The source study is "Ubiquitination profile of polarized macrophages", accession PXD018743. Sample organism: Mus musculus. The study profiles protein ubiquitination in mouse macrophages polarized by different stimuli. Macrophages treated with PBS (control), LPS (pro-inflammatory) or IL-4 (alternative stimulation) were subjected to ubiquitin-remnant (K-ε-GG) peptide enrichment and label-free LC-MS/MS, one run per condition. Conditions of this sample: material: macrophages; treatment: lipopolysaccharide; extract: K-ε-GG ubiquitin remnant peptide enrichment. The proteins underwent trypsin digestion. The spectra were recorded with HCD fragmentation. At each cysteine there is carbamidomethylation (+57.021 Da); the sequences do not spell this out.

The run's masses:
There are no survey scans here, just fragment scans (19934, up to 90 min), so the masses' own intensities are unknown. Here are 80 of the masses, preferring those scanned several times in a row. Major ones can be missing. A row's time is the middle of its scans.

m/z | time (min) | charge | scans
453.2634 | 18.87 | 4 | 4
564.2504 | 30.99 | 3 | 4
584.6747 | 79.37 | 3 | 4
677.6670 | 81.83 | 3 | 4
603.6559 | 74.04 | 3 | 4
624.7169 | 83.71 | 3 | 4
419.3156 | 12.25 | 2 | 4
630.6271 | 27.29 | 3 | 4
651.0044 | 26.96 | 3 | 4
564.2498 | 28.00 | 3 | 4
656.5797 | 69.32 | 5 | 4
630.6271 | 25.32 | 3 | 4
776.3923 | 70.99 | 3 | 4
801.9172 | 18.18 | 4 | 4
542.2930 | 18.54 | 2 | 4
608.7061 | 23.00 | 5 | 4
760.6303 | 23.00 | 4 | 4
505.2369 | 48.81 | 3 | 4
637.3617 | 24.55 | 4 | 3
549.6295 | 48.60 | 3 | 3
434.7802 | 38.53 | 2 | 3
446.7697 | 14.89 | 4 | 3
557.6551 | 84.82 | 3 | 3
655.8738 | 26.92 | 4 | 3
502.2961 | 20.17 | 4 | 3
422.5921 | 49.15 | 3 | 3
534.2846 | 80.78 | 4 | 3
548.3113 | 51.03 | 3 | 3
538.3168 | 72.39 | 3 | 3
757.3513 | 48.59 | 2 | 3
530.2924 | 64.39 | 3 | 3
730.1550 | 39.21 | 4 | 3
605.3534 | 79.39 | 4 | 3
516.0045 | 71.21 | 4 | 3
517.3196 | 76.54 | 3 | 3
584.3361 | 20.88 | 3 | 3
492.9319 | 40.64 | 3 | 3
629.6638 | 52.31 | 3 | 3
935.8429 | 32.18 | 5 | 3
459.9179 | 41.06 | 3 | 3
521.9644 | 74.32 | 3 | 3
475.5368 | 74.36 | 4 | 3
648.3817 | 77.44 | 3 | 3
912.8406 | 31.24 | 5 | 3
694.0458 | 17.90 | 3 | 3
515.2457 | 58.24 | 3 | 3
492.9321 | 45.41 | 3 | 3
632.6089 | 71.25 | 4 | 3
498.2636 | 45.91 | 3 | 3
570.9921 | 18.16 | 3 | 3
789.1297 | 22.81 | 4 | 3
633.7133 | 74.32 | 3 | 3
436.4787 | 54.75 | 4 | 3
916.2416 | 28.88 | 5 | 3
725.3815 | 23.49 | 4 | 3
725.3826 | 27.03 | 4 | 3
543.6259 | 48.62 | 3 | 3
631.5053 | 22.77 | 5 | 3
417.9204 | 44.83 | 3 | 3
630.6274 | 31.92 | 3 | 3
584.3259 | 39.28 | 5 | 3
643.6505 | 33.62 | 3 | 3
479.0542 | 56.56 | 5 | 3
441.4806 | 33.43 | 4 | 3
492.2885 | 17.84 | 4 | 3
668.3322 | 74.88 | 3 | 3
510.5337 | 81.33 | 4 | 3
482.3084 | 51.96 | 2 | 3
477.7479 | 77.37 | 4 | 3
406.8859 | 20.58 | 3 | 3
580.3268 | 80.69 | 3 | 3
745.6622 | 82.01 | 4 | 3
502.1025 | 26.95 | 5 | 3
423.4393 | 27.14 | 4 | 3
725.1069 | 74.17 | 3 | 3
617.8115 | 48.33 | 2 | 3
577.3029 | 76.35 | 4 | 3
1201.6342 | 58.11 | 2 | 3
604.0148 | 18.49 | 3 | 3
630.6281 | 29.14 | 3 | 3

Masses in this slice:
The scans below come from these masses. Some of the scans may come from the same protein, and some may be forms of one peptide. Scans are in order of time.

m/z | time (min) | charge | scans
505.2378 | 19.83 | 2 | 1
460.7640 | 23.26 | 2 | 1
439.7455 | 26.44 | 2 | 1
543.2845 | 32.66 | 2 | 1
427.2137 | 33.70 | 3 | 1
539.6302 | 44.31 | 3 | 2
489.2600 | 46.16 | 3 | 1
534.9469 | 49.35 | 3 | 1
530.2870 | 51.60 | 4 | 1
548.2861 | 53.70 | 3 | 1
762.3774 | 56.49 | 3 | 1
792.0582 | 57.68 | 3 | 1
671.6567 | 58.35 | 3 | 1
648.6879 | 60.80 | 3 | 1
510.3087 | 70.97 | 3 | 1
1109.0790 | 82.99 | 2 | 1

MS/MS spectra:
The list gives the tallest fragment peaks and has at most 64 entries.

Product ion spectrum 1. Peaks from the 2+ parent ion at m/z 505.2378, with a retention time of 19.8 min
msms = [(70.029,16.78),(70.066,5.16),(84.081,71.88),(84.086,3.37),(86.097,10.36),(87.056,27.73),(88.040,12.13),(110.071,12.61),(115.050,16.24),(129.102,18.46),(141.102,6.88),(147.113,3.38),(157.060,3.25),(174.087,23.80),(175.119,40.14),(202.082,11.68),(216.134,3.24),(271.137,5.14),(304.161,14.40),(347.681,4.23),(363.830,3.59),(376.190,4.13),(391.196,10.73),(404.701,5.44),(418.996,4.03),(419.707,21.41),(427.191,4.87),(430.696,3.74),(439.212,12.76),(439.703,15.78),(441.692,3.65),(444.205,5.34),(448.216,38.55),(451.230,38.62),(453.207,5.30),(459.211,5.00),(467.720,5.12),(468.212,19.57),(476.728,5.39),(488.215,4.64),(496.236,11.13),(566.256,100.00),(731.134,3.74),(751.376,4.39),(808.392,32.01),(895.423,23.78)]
Top hit: NSK(gg)DFER (confidence 99%)
Source protein: 1-phosphatidylinositol 4,5-bisphosphate phosphodiesterase gamma-2 (Plcg2, Q8CIH5)
Annotation: 87.06 a1 | 88.04 Imm-D | 174.09 a2 | 175.12 y1 | 202.08 b2 | 304.16 y2 | 404.70 y5^2 | 427.19 b3-NH3 | 439.21 y6-H2O^2 | 439.70 y6-NH3^2 | 448.22 y6^2 | 451.23 y3 | 496.24 p-H2O^2 | 566.26 y4 | 808.39 y5 | 895.42 y6

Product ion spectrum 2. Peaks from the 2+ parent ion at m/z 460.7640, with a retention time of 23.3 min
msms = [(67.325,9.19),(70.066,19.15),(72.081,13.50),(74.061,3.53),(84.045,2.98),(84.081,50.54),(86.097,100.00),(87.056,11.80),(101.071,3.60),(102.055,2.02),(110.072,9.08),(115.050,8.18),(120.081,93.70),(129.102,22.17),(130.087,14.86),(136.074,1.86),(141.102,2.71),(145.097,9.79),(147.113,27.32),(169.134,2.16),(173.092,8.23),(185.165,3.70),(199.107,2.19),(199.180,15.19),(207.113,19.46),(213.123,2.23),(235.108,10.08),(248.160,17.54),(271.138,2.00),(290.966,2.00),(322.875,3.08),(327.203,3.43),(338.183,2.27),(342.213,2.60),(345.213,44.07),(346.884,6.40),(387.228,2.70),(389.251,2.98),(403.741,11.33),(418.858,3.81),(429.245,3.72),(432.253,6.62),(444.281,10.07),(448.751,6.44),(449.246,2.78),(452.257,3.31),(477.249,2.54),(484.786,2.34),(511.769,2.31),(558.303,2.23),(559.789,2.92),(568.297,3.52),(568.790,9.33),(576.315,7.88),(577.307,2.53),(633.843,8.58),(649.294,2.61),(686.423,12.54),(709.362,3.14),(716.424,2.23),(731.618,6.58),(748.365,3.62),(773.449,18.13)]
Top hit: FSK(gg)VPTK (confidence 99%)
Source protein: ATPase GET3 (Get3, O54984)
Annotation: 70.07 Imm-P | 72.08 Imm-V | 74.06 Imm-T | 84.08 Imm-K-NH3 | 120.08 Imm-F | 129.10 y1-H2O | 130.09 y1-NH3 | 147.11 y1 | 199.11 int(PT) | 207.11 a2 | 235.11 b2 | 248.16 y2 | 327.20 y3-H2O | 342.21 int(K(gg)V) | 345.21 y3 | 387.23 y6^2 | 429.25 int(SK(gg)V) | 444.28 y4 | 449.25 a3 | 477.25 b3 | 558.30 b4-H2O | 576.32 b4 | 686.42 y5 | 773.45 y6

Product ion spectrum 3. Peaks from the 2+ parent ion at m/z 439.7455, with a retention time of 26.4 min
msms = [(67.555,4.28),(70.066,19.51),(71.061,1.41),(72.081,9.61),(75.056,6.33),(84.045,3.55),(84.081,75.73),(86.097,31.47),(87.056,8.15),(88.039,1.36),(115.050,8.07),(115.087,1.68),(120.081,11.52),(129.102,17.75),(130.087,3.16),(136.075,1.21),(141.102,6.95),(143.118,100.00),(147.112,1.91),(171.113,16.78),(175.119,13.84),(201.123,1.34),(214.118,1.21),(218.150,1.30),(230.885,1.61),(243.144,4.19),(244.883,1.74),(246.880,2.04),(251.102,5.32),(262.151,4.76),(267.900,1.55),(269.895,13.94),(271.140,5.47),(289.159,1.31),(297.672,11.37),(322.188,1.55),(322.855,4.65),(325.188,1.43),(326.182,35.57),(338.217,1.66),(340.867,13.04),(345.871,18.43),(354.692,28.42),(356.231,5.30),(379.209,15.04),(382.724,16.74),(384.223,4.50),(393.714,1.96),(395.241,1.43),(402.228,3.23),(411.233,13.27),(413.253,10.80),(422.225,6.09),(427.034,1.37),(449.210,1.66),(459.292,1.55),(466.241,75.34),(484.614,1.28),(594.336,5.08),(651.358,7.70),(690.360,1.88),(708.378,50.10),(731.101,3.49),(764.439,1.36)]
Top hit: GIK(gg)SGFR (confidence 99%)
Source protein: 1-phosphatidylinositol 4,5-bisphosphate phosphodiesterase gamma-2 (Plcg2, Q8CIH5)
Annotation: 86.10 Imm-L/I | 120.08 Imm-F | 143.12 a2 | 171.11 b2 | 175.12 y1 | 322.19 y2 | 354.69 y5^2 | 356.23 int(IK(gg)) | 379.21 y3 | 395.24 b3-H2O | 402.23 y6-H2O^2 | 411.23 y6^2 | 413.25 b3 | 449.21 y4-NH3 | 466.24 y4 | 708.38 y5

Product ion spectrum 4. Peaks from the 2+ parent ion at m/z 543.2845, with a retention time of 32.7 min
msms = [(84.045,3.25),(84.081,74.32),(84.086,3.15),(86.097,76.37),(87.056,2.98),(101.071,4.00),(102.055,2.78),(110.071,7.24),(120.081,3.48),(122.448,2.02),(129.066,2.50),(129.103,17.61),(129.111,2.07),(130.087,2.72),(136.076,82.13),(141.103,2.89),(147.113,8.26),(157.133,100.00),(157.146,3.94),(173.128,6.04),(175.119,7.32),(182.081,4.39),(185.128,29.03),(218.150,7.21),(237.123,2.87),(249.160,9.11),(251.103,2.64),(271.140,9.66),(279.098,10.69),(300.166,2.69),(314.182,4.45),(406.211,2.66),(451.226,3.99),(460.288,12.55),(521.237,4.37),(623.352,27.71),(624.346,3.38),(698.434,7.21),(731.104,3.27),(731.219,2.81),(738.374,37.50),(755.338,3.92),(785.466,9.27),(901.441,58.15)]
Top hit: ALYDYK(gg)AK (confidence 99%)
Source protein: 1-phosphatidylinositol 4,5-bisphosphate phosphodiesterase gamma-2 (Plcg2, Q8CIH5)
Annotation: 84.08 Imm-K-NH3 | 86.10 Imm-L/I | 129.10 y1-H2O | 130.09 y1-NH3 | 136.08 Imm-Y | 147.11 y1 | 157.13 a2 | 185.13 b2 | 218.15 y2 | 251.10 int(YD-CO) | 279.10 int(YD) | 314.18 int(K(gg)A) | 406.21 int(YK(gg)) | 451.23 y6^2 | 460.29 y3 | 521.24 int(DYK(gg)) | 623.35 y4 | 738.37 y5 | 901.44 y6

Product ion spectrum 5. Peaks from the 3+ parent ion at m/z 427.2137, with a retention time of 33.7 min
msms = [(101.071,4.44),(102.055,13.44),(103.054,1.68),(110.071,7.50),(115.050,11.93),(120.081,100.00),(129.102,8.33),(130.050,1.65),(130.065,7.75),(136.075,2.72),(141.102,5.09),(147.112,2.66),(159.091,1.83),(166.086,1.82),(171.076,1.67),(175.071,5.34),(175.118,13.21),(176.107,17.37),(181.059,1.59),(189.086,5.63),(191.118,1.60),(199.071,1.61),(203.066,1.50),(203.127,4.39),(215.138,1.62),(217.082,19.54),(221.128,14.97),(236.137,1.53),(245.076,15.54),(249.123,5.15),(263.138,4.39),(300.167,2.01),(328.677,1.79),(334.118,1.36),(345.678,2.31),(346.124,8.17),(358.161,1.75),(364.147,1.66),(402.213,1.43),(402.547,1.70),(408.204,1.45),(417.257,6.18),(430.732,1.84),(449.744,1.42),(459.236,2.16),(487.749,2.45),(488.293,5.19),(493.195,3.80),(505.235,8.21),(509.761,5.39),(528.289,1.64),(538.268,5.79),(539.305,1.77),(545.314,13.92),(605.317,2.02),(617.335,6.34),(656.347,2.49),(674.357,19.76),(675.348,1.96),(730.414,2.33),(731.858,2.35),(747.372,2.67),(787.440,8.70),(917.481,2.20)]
Top hit: FTDELEQK(gg)R (confidence 99%)
Source protein: tRNA selenocysteine 1-associated protein 1 (Trnau1ap, Q80VC6)
Annotation: 101.07 Imm-Q | 102.06 Imm-E | 120.08 Imm-F | 175.12 y1 | 189.09 int(TD-CO) | 199.07 int(TD-H2O) | 217.08 int(TD) | 221.13 a2 | 245.08 int(DE) | 249.12 b2 | 328.68 y4-H2O^2 | 346.12 int(TDE) | 358.16 int(DEL) | 364.15 b3 | 417.26 y2 | 449.74 y6-H2O^2 | 493.20 b4 | 528.29 y3-NH3 | 545.31 y3 | 656.35 y4-H2O | 674.36 y4 | 787.44 y5

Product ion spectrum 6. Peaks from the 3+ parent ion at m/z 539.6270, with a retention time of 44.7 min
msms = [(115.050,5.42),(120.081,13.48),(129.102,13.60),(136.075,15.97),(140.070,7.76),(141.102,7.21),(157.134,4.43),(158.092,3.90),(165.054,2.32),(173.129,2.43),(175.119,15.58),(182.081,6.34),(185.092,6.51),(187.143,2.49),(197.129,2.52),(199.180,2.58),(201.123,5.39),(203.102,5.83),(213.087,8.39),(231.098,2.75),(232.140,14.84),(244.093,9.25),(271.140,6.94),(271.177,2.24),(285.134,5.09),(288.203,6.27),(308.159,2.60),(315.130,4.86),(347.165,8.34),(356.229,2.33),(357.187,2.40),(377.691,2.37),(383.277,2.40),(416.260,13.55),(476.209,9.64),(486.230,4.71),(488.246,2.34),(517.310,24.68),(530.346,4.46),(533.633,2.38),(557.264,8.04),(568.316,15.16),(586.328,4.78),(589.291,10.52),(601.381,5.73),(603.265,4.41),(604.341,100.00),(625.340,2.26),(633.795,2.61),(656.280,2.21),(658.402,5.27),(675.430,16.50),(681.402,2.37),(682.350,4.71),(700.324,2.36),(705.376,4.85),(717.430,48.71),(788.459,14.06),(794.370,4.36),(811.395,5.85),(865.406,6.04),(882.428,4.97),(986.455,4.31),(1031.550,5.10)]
Top hit: ETLK(gg)NEALSTQLR (confidence 99%)
Source protein: Glutamine--tRNA ligase (Qars1, Q8BML9)
Annotation: 158.09 y1-NH3 | 173.13 int(LS-CO) | 175.12 y1 | 201.12 int(LS) | 203.10 a2 | 213.09 b2-H2O | 231.10 b2 | 244.09 int(NE) | 271.18 y2-NH3 | 288.20 y2 | 315.13 int(NEA) | 356.23 int(LK(gg)) | 357.19 int(K(gg)N) | 416.26 y3 | 486.23 int(K(gg)NE) | 517.31 y4 | 557.26 int(K(gg)NEA) | 568.32 b4-H2O | 586.33 b4 | 604.34 y5 | 682.35 b5-H2O | 717.43 y6 | 788.46 y7 | 811.40 b6-H2O | 882.43 b7-H2O | 1031.55 y9

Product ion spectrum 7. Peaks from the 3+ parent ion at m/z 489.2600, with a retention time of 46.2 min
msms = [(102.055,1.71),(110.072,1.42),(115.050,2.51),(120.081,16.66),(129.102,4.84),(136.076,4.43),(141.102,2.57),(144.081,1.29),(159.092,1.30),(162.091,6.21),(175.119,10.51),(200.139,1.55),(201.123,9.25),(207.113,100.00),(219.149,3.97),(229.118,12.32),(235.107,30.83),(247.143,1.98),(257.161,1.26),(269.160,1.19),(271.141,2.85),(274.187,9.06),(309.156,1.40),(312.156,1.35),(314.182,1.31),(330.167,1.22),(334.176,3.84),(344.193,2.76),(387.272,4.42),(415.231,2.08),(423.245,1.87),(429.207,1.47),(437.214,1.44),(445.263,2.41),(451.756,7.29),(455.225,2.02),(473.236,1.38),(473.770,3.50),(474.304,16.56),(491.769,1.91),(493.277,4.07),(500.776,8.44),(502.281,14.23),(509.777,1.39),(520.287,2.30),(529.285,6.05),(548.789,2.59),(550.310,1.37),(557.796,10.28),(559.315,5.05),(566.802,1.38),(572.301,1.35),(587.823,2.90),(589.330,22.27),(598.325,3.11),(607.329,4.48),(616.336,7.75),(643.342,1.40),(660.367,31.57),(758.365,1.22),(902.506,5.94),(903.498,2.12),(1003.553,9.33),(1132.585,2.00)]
Top hit: SFVETK(gg)ADSIVR (confidence 99%)
Source protein: 1-phosphatidylinositol 4,5-bisphosphate phosphodiesterase gamma-2 (Plcg2, Q8CIH5)
Annotation: 102.06 Imm-E | 120.08 Imm-F | 175.12 y1 | 201.12 int(SI) | 207.11 a2 | 219.15 int(FV-CO) | 229.12 int(VE) | 235.11 b2 | 247.14 int(FV) | 257.16 y2-NH3 | 274.19 y2 | 312.16 int(VET-H2O) | 314.18 int(K(gg)A) | 330.17 int(VET) | 334.18 b3 | 344.19 int(TK(gg)) | 387.27 y3 | 415.23 int(TK(gg)A) | 429.21 int(K(gg)AD) | 451.76 y7^2 | 455.23 int(ETK(gg)-H2O) | 473.24 int(ETK(gg)) | 474.30 y4 | 493.28 y8-H2O^2 | 502.28 y8^2 | 557.80 y9-H2O^2 | 566.80 y9^2 | 572.30 y5-NH3 | 589.33 y5 | 607.33 y10-H2O^2 | 616.34 y10^2 | 643.34 y6-NH3 | 660.37 y6 | 902.51 y7 | 1003.55 y8

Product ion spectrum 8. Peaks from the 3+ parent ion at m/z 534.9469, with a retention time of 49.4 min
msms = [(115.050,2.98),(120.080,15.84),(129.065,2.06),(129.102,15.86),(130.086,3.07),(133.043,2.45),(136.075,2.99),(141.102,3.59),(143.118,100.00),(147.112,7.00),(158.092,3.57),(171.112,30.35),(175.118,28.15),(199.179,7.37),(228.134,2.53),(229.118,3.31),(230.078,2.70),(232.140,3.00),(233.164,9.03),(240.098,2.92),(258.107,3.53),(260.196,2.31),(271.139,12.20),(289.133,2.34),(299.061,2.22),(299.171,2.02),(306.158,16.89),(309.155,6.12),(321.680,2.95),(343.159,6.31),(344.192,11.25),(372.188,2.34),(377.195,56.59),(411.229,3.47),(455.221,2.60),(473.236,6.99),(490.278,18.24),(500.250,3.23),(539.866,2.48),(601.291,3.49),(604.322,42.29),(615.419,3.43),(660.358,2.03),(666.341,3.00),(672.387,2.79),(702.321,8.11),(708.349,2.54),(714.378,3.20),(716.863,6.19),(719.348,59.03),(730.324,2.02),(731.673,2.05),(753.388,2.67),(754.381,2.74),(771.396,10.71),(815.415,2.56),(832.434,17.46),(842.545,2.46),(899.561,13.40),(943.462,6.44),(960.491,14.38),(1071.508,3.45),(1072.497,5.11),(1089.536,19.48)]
Top hit: GLTK(gg)EQIDNLAMR (confidence 99%)
Source protein: E3 ubiquitin-protein ligase RLIM (Rlim, Q9WTV7)
Annotation: 143.12 a2 | 158.09 y1-NH3 | 171.11 b2 | 175.12 y1 | 228.13 int(NL) | 229.12 int(ID) | 230.08 int(DN) | 240.10 int(EQ-H2O) | 258.11 int(EQ) | 289.13 y2-NH3 | 299.17 int(NLA) | 306.16 y2 | 343.16 int(IDN) | 344.19 int(TK(gg)) | 372.19 int(K(gg)E) | 377.20 y3 | 455.22 int(TK(gg)E-H2O) | 473.24 int(TK(gg)E) | 490.28 y4 | 601.29 int(TK(gg)EQ) | 604.32 y5 | 666.34 y10^2 | 702.32 y6-NH3 | 708.35 y11-NH3^2 | 716.86 y11^2 | 719.35 y6 | 753.39 b6-H2O | 771.40 b6 | 832.43 y7 | 943.46 y8-NH3 | 960.49 y8 | 1072.50 y9-NH3 | 1089.54 y9

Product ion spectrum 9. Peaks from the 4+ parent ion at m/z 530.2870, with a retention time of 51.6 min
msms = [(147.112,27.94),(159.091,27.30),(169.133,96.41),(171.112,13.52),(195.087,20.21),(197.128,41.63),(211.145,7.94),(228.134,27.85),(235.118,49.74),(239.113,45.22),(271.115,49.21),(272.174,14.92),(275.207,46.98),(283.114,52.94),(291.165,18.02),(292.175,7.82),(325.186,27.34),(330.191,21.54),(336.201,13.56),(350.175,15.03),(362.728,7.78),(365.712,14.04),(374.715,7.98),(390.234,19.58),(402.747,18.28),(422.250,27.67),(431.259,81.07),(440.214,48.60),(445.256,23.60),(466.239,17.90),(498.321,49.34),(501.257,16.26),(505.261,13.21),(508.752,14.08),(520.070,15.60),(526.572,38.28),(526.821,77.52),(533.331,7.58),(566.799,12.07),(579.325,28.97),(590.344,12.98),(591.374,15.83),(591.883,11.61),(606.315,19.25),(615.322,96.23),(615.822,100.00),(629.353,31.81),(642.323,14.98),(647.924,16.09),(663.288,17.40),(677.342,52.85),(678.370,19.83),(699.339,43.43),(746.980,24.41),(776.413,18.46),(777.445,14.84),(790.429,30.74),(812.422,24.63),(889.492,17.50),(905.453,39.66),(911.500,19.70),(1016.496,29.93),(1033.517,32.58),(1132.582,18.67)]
Top hit: HPLK(gg)WLPVQDLGTEDKK (confidence 99%)
Source protein: Signal peptidase complex subunit 1 (Spcs1, Q9D958)
Annotation: 147.11 y1 | 159.09 Imm-W | 235.12 b2 | 275.21 y2 | 325.19 int(PVQ) | 330.19 b3-H2O | 390.23 y3 | 440.21 int(PVQD) | 445.26 b6^2 | 508.75 y9-NH3^2 | 566.80 y10^2 | 590.34 b4 | 606.32 y11-H2O^2 | 615.32 y11^2 | 615.82 y11^2+i | 677.34 y6 | 776.41 b5 | 790.43 y7 | 889.49 b6 | 905.45 y8 | 1016.50 y9-NH3 | 1033.52 y9 | 1132.58 y10

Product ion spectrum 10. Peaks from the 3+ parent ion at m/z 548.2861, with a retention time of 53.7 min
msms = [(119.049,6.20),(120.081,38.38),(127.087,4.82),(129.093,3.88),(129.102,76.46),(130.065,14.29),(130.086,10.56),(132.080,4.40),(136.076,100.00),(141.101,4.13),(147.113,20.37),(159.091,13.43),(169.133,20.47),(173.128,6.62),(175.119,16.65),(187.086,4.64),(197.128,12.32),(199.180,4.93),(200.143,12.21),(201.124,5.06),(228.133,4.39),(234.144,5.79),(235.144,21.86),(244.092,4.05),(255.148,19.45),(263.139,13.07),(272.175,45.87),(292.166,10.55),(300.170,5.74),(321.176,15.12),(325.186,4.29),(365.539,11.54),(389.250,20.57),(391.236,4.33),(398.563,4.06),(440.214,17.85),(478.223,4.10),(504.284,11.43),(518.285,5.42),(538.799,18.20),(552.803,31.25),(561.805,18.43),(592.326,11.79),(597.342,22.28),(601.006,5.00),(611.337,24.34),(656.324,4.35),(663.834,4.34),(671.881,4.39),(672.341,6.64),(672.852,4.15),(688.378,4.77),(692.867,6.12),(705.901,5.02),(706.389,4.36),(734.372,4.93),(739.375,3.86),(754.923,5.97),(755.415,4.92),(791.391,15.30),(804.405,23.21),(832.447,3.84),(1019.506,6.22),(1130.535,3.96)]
Top hit: WLPVQDLGTEDK(gg)K (confidence 99%)
Source protein: Signal peptidase complex subunit 1 (Spcs1, Q9D958)
Annotation: 129.10 y1-H2O | 130.09 y1-NH3 | 147.11 y1 | 159.09 Imm-W | 272.18 a2 | 300.17 b2 | 325.19 int(PVQ) | 389.25 y2 | 440.21 int(PVQD) | 504.28 y3 | 663.83 y11-NH3^2 | 672.34 y11^2 | 734.37 y5 | 739.38 b6 | 791.39 y6 | 1019.51 y8 | 1130.54 y9-NH3

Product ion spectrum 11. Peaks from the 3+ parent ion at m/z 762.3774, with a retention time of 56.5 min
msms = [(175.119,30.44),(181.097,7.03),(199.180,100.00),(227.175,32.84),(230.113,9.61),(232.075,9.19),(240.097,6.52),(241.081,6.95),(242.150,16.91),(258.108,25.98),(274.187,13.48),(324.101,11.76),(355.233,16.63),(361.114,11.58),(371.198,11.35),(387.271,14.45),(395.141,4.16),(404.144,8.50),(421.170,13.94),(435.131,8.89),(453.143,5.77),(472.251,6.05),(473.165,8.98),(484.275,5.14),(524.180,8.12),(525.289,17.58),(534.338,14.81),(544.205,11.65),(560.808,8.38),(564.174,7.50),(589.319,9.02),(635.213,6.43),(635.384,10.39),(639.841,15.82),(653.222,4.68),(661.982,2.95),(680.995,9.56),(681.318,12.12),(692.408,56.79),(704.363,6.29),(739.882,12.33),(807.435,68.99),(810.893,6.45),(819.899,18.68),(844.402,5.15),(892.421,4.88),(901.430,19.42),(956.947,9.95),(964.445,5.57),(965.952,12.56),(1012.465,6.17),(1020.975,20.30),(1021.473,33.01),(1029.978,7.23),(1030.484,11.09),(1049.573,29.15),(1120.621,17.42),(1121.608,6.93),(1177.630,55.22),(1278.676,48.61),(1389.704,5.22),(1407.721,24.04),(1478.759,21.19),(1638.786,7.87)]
Top hit: LLQEYCAETGAK(gg)DGTFLVR (confidence 99%)
Source protein: 1-phosphatidylinositol 4,5-bisphosphate phosphodiesterase gamma-2 (Plcg2, Q8CIH5)
Annotation: 175.12 y1 | 199.18 a2 | 227.18 b2 | 230.11 int(TGA) | 232.08 int(CA) | 240.10 int(QE-H2O) | 242.15 int(LQ) | 258.11 int(QE) | 274.19 y2 | 324.10 int(YC) | 355.23 b3 | 361.11 int(CAE) | 387.27 y3 | 395.14 int(YCA) | 421.17 int(QEY) | 435.13 int(EYC-H2O) | 453.14 int(EYC) | 472.25 int(TGAK(gg)) | 484.28 b4 | 524.18 int(EYCA) | 525.29 y8^2 | 534.34 y4 | 560.81 y9^2 | 589.32 y10^2 | 635.38 y5 | 639.84 y11^2 | 692.41 y6 | 704.36 y12^2 | 739.88 y13^2 | 807.44 y7 | 810.89 y14-H2O^2 | 819.90 y14^2 | 892.42 y15-H2O^2 | 901.43 y15^2 | 956.95 y16-H2O^2 | 965.95 y16^2 | 1020.98 y17-H2O^2 | 1021.47 y17-NH3^2 | 1029.98 y17^2 | 1030.48 y17^2+i | 1049.57 y8 | 1177.63 y10 | 1278.68 y11 | 1389.70 y12-H2O | 1407.72 y12 | 1478.76 y13 | 1638.79 y14

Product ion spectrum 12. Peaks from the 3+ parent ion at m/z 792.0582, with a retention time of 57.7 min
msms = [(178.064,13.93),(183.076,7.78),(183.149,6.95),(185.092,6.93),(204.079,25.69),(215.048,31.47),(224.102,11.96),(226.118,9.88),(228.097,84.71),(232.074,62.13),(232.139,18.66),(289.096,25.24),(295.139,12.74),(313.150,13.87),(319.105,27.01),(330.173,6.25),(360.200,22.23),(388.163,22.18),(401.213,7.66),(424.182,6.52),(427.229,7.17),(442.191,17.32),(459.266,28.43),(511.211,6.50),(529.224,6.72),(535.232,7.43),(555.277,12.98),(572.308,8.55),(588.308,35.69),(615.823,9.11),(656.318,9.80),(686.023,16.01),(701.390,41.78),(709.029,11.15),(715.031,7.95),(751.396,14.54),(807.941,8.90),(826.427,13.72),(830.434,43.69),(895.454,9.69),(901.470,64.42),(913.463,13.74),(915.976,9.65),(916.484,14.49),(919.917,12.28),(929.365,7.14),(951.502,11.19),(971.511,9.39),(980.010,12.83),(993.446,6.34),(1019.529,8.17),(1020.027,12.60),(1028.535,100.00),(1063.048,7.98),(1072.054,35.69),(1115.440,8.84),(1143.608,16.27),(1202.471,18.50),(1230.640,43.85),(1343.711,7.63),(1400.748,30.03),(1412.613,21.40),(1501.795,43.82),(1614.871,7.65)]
Top hit: ACSPGASEITGLSK(gg)AELEVQGR (confidence 99%)
Source protein: Three-prime repair exonuclease 1 (Trex1, Q91XB0)
Annotation: 185.09 int(SP) | 204.08 a2 | 226.12 int(PGA) | 232.07 b2 | 232.14 y2 | 313.15 int(SPGA) | 319.11 b3 | 330.17 int(SK(gg)) | 360.20 y3 | 401.21 int(SK(gg)A) | 442.19 int(PGASE) | 459.27 y4 | 555.28 int(PGASEI) | 572.31 y9^2 | 588.31 y5 | 615.82 y10^2 | 686.02 y19^3 | 701.39 y6 | 715.03 y20^3 | 751.40 y13^2 | 807.94 y14^2 | 830.43 y7 | 901.47 y8 | 915.98 y16^2 | 916.48 y16^2+i | 951.50 y17^2 | 980.01 y18^2 | 1019.53 y19-H2O^2 | 1020.03 y19-NH3^2 | 1028.54 y19^2 | 1063.05 y20-H2O^2 | 1072.05 y20^2 | 1143.61 y9 | 1230.64 y10 | 1343.71 y11 | 1400.75 y12 | 1501.80 y13 | 1614.87 y14

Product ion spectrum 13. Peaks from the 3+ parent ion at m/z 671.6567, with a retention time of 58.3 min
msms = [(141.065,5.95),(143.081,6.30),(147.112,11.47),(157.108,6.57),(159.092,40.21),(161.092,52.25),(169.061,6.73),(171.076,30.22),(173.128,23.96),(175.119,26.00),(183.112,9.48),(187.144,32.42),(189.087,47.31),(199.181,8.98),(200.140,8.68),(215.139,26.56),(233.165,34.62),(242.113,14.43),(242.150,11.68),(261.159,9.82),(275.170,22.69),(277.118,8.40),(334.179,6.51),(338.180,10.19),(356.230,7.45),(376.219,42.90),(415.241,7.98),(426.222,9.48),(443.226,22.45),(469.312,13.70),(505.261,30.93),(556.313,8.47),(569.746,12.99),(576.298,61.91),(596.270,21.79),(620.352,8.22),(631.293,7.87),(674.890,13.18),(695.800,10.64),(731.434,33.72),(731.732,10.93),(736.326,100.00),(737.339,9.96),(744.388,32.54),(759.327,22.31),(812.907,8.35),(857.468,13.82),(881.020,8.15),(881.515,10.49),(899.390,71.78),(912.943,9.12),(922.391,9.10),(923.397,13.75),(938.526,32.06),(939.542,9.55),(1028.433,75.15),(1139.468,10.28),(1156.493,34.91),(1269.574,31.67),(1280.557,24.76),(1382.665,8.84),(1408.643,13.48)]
Top hit: TSAEK(gg)LLQEYCAETGAK (confidence 99%)
Source protein: 1-phosphatidylinositol 4,5-bisphosphate phosphodiesterase gamma-2 (Plcg2, Q8CIH5)
Annotation: 147.11 y1 | 161.09 a2 | 171.08 b2-H2O | 189.09 b2 | 200.14 y2-H2O | 242.11 b3-H2O | 242.15 int(LQ) | 275.17 y3 | 356.23 int(K(gg)L) | 376.22 y4 | 443.23 int(AEK(gg)) | 469.31 int(K(gg)LL) | 505.26 y5 | 569.75 y10-H2O^2 | 576.30 y6 | 736.33 y7 | 744.39 b6 | 812.91 y13^2 | 857.47 b7 | 899.39 y8 | 912.94 y15^2 | 1028.43 y9 | 1139.47 y10-NH3 | 1156.49 y10 | 1269.57 y11 | 1382.67 y12

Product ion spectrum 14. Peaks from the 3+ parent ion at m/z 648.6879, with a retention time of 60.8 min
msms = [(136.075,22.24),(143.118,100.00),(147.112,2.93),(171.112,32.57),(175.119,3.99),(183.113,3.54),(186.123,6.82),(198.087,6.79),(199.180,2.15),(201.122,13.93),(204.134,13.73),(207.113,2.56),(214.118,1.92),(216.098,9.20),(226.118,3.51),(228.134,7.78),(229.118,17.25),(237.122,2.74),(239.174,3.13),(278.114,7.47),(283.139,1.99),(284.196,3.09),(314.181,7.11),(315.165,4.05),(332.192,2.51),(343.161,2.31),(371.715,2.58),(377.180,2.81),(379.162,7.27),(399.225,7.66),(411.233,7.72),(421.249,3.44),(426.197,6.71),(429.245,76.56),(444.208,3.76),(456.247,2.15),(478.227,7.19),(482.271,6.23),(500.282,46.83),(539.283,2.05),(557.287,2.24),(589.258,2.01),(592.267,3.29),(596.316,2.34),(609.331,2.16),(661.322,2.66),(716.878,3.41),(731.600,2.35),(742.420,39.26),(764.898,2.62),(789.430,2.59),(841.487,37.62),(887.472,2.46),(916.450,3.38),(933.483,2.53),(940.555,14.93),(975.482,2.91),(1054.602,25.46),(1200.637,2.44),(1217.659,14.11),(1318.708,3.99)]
Top hit: GILDLNTYNVVK(gg)APQGK (confidence 99%)
Source protein: 1-phosphatidylinositol 4,5-bisphosphate phosphodiesterase gamma-2 (Plcg2, Q8CIH5)
Annotation: 136.08 Imm-Y | 143.12 a2 | 147.11 y1 | 171.11 b2 | 186.12 y2-H2O | 198.09 int(NT-H2O) | 201.12 int(LD-CO) | 204.13 y2 | 214.12 int(NV) | 216.10 int(NT) | 226.12 int(PQ) | 228.13 int(LN) | 229.12 int(LD) | 278.11 int(YN) | 283.14 int(PQG) | 284.20 b3 | 314.18 y3-H2O | 315.17 y3-NH3 | 332.19 y3 | 343.16 int(DLN) | 371.72 y6^2 | 377.18 int(YNV) | 379.16 int(NTY) | 399.23 b4 | 411.23 y4-H2O | 421.25 y7^2 | 429.25 y4 | 444.21 int(DLNT) | 456.25 int(LDLN) | 478.23 int(TYNV) | 500.28 y5 | 609.33 y10^2 | 716.88 y12^2 | 742.42 y6 | 841.49 y7 | 887.47 y15^2 | 940.56 y8 | 1054.60 y9 | 1200.64 y10-NH3 | 1217.66 y10 | 1318.71 y11

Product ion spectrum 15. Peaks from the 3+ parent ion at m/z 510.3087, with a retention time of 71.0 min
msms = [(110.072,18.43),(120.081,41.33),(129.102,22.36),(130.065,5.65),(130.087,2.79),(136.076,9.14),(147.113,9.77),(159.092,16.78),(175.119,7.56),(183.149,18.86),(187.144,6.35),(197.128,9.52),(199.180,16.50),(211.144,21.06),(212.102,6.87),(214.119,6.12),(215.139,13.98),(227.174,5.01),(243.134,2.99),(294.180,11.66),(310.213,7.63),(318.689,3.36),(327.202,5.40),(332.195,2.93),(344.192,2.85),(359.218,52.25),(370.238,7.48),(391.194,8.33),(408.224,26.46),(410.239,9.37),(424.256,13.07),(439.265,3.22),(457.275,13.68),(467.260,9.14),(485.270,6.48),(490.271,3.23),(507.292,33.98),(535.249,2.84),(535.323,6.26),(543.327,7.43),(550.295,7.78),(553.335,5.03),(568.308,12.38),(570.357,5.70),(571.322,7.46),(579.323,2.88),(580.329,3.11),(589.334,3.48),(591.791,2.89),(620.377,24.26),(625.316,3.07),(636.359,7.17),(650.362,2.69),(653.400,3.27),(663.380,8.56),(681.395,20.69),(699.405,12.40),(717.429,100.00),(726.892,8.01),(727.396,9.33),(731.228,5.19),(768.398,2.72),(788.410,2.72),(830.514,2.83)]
Top hit: ELK(gg)TILPLVNFK (confidence 99%)
Source protein: 1-phosphatidylinositol 4,5-bisphosphate phosphodiesterase gamma-2 (Plcg2, Q8CIH5)
Annotation: 120.08 Imm-F | 129.10 y1-H2O | 130.09 y1-NH3 | 147.11 y1 | 183.15 int(LP-CO) | 199.18 int(IL-CO) | 211.14 int(LP) | 214.12 int(VN) | 215.14 a2 | 227.17 int(IL) | 243.13 b2 | 294.18 y2 | 310.21 int(PLV) | 327.20 int(LVN) | 344.19 int(K(gg)T) | 359.22 y6^2 | 391.19 y3-NH3 | 408.22 y3 | 424.26 int(PLVN) | 457.28 a3 | 467.26 b3-H2O | 485.27 b3 | 490.27 y4-NH3 | 507.29 y4 | 568.31 b4-H2O | 570.36 int(LK(gg)TI) | 571.32 int(PLVNF) | 620.38 y5 | 681.40 b5-H2O | 699.41 b5 | 717.43 y6 | 830.51 y7

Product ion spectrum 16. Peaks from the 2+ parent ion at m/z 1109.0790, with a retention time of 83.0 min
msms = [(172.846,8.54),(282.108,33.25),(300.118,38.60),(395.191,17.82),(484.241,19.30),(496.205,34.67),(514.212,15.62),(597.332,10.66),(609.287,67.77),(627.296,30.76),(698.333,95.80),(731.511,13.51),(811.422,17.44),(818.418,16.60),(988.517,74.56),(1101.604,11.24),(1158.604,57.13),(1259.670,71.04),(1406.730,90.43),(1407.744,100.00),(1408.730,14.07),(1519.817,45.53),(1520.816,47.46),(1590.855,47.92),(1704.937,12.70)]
Top hit: (ac)-ATPDSLALFTGLGLSENK(gg)AR (confidence 90%)
Source protein: Glutamine--tRNA ligase (Qars1, Q8BML9)
Annotation: 282.11 int(PDS-H2O) | 300.12 int(PDS) | 484.24 int(PDSLA) | 496.21 b5-H2O | 514.21 b5 | 609.29 b6-H2O | 627.30 b6 | 698.33 b7 | 811.42 b8 | 818.42 y6 | 988.52 y8 | 1101.60 y9 | 1158.60 y10 | 1259.67 y11 | 1406.73 y12 | 1407.74 y12+i | 1519.82 y13 | 1520.82 y13+i | 1590.86 y14

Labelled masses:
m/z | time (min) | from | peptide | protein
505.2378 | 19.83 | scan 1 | NSK(gg)DFER | Plcg2
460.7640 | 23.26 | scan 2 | FSK(gg)VPTK | Get3
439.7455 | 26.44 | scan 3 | GIK(gg)SGFR | Plcg2
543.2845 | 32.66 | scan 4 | ALYDYK(gg)AK | Plcg2
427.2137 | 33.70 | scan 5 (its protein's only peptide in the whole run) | FTDELEQK(gg)R | Trnau1ap (rests on one peptide)
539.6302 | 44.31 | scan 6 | ETLK(gg)NEALSTQLR | Qars1
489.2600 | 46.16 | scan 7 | SFVETK(gg)ADSIVR | Plcg2
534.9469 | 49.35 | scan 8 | GLTK(gg)EQIDNLAMR | Rlim
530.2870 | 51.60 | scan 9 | HPLK(gg)WLPVQDLGTEDKK | Spcs1
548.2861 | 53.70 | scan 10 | WLPVQDLGTEDK(gg)K | Spcs1
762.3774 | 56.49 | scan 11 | LLQEYCAETGAK(gg)DGTFLVR | Plcg2
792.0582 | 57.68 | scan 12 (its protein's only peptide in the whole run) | ACSPGASEITGLSK(gg)AELEVQGR | Trex1 (rests on one peptide)
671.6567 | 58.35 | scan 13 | TSAEK(gg)LLQEYCAETGAK | Plcg2
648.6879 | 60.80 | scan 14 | GILDLNTYNVVK(gg)APQGK | Plcg2
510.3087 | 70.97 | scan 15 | ELK(gg)TILPLVNFK | Plcg2
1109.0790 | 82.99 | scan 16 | (ac)-ATPDSLALFTGLGLSENK(gg)AR | Qars1

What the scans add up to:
- Scans 1, 3, 4, 7, 11, 13, 14 and 15: 8 peptides of 1-phosphatidylinositol 4,5-bisphosphate phosphodiesterase gamma-2 (Plcg2, Q8CIH5). These scans cover residues 78-84, 165-176, 541-564, 776-783, 851-867, 957-968 and 1157-1163 of its 1265 residues.
- Scans 6 and 16: 2 peptides of Glutamine--tRNA ligase (Qars1, Q8BML9). These scans cover residues 2-34 of its 775 residues.
- Scans 9 and 10: 2 peptides of Signal peptidase complex subunit 1 (Spcs1, Q9D958). These scans cover residues 132-148 of its 161 residues.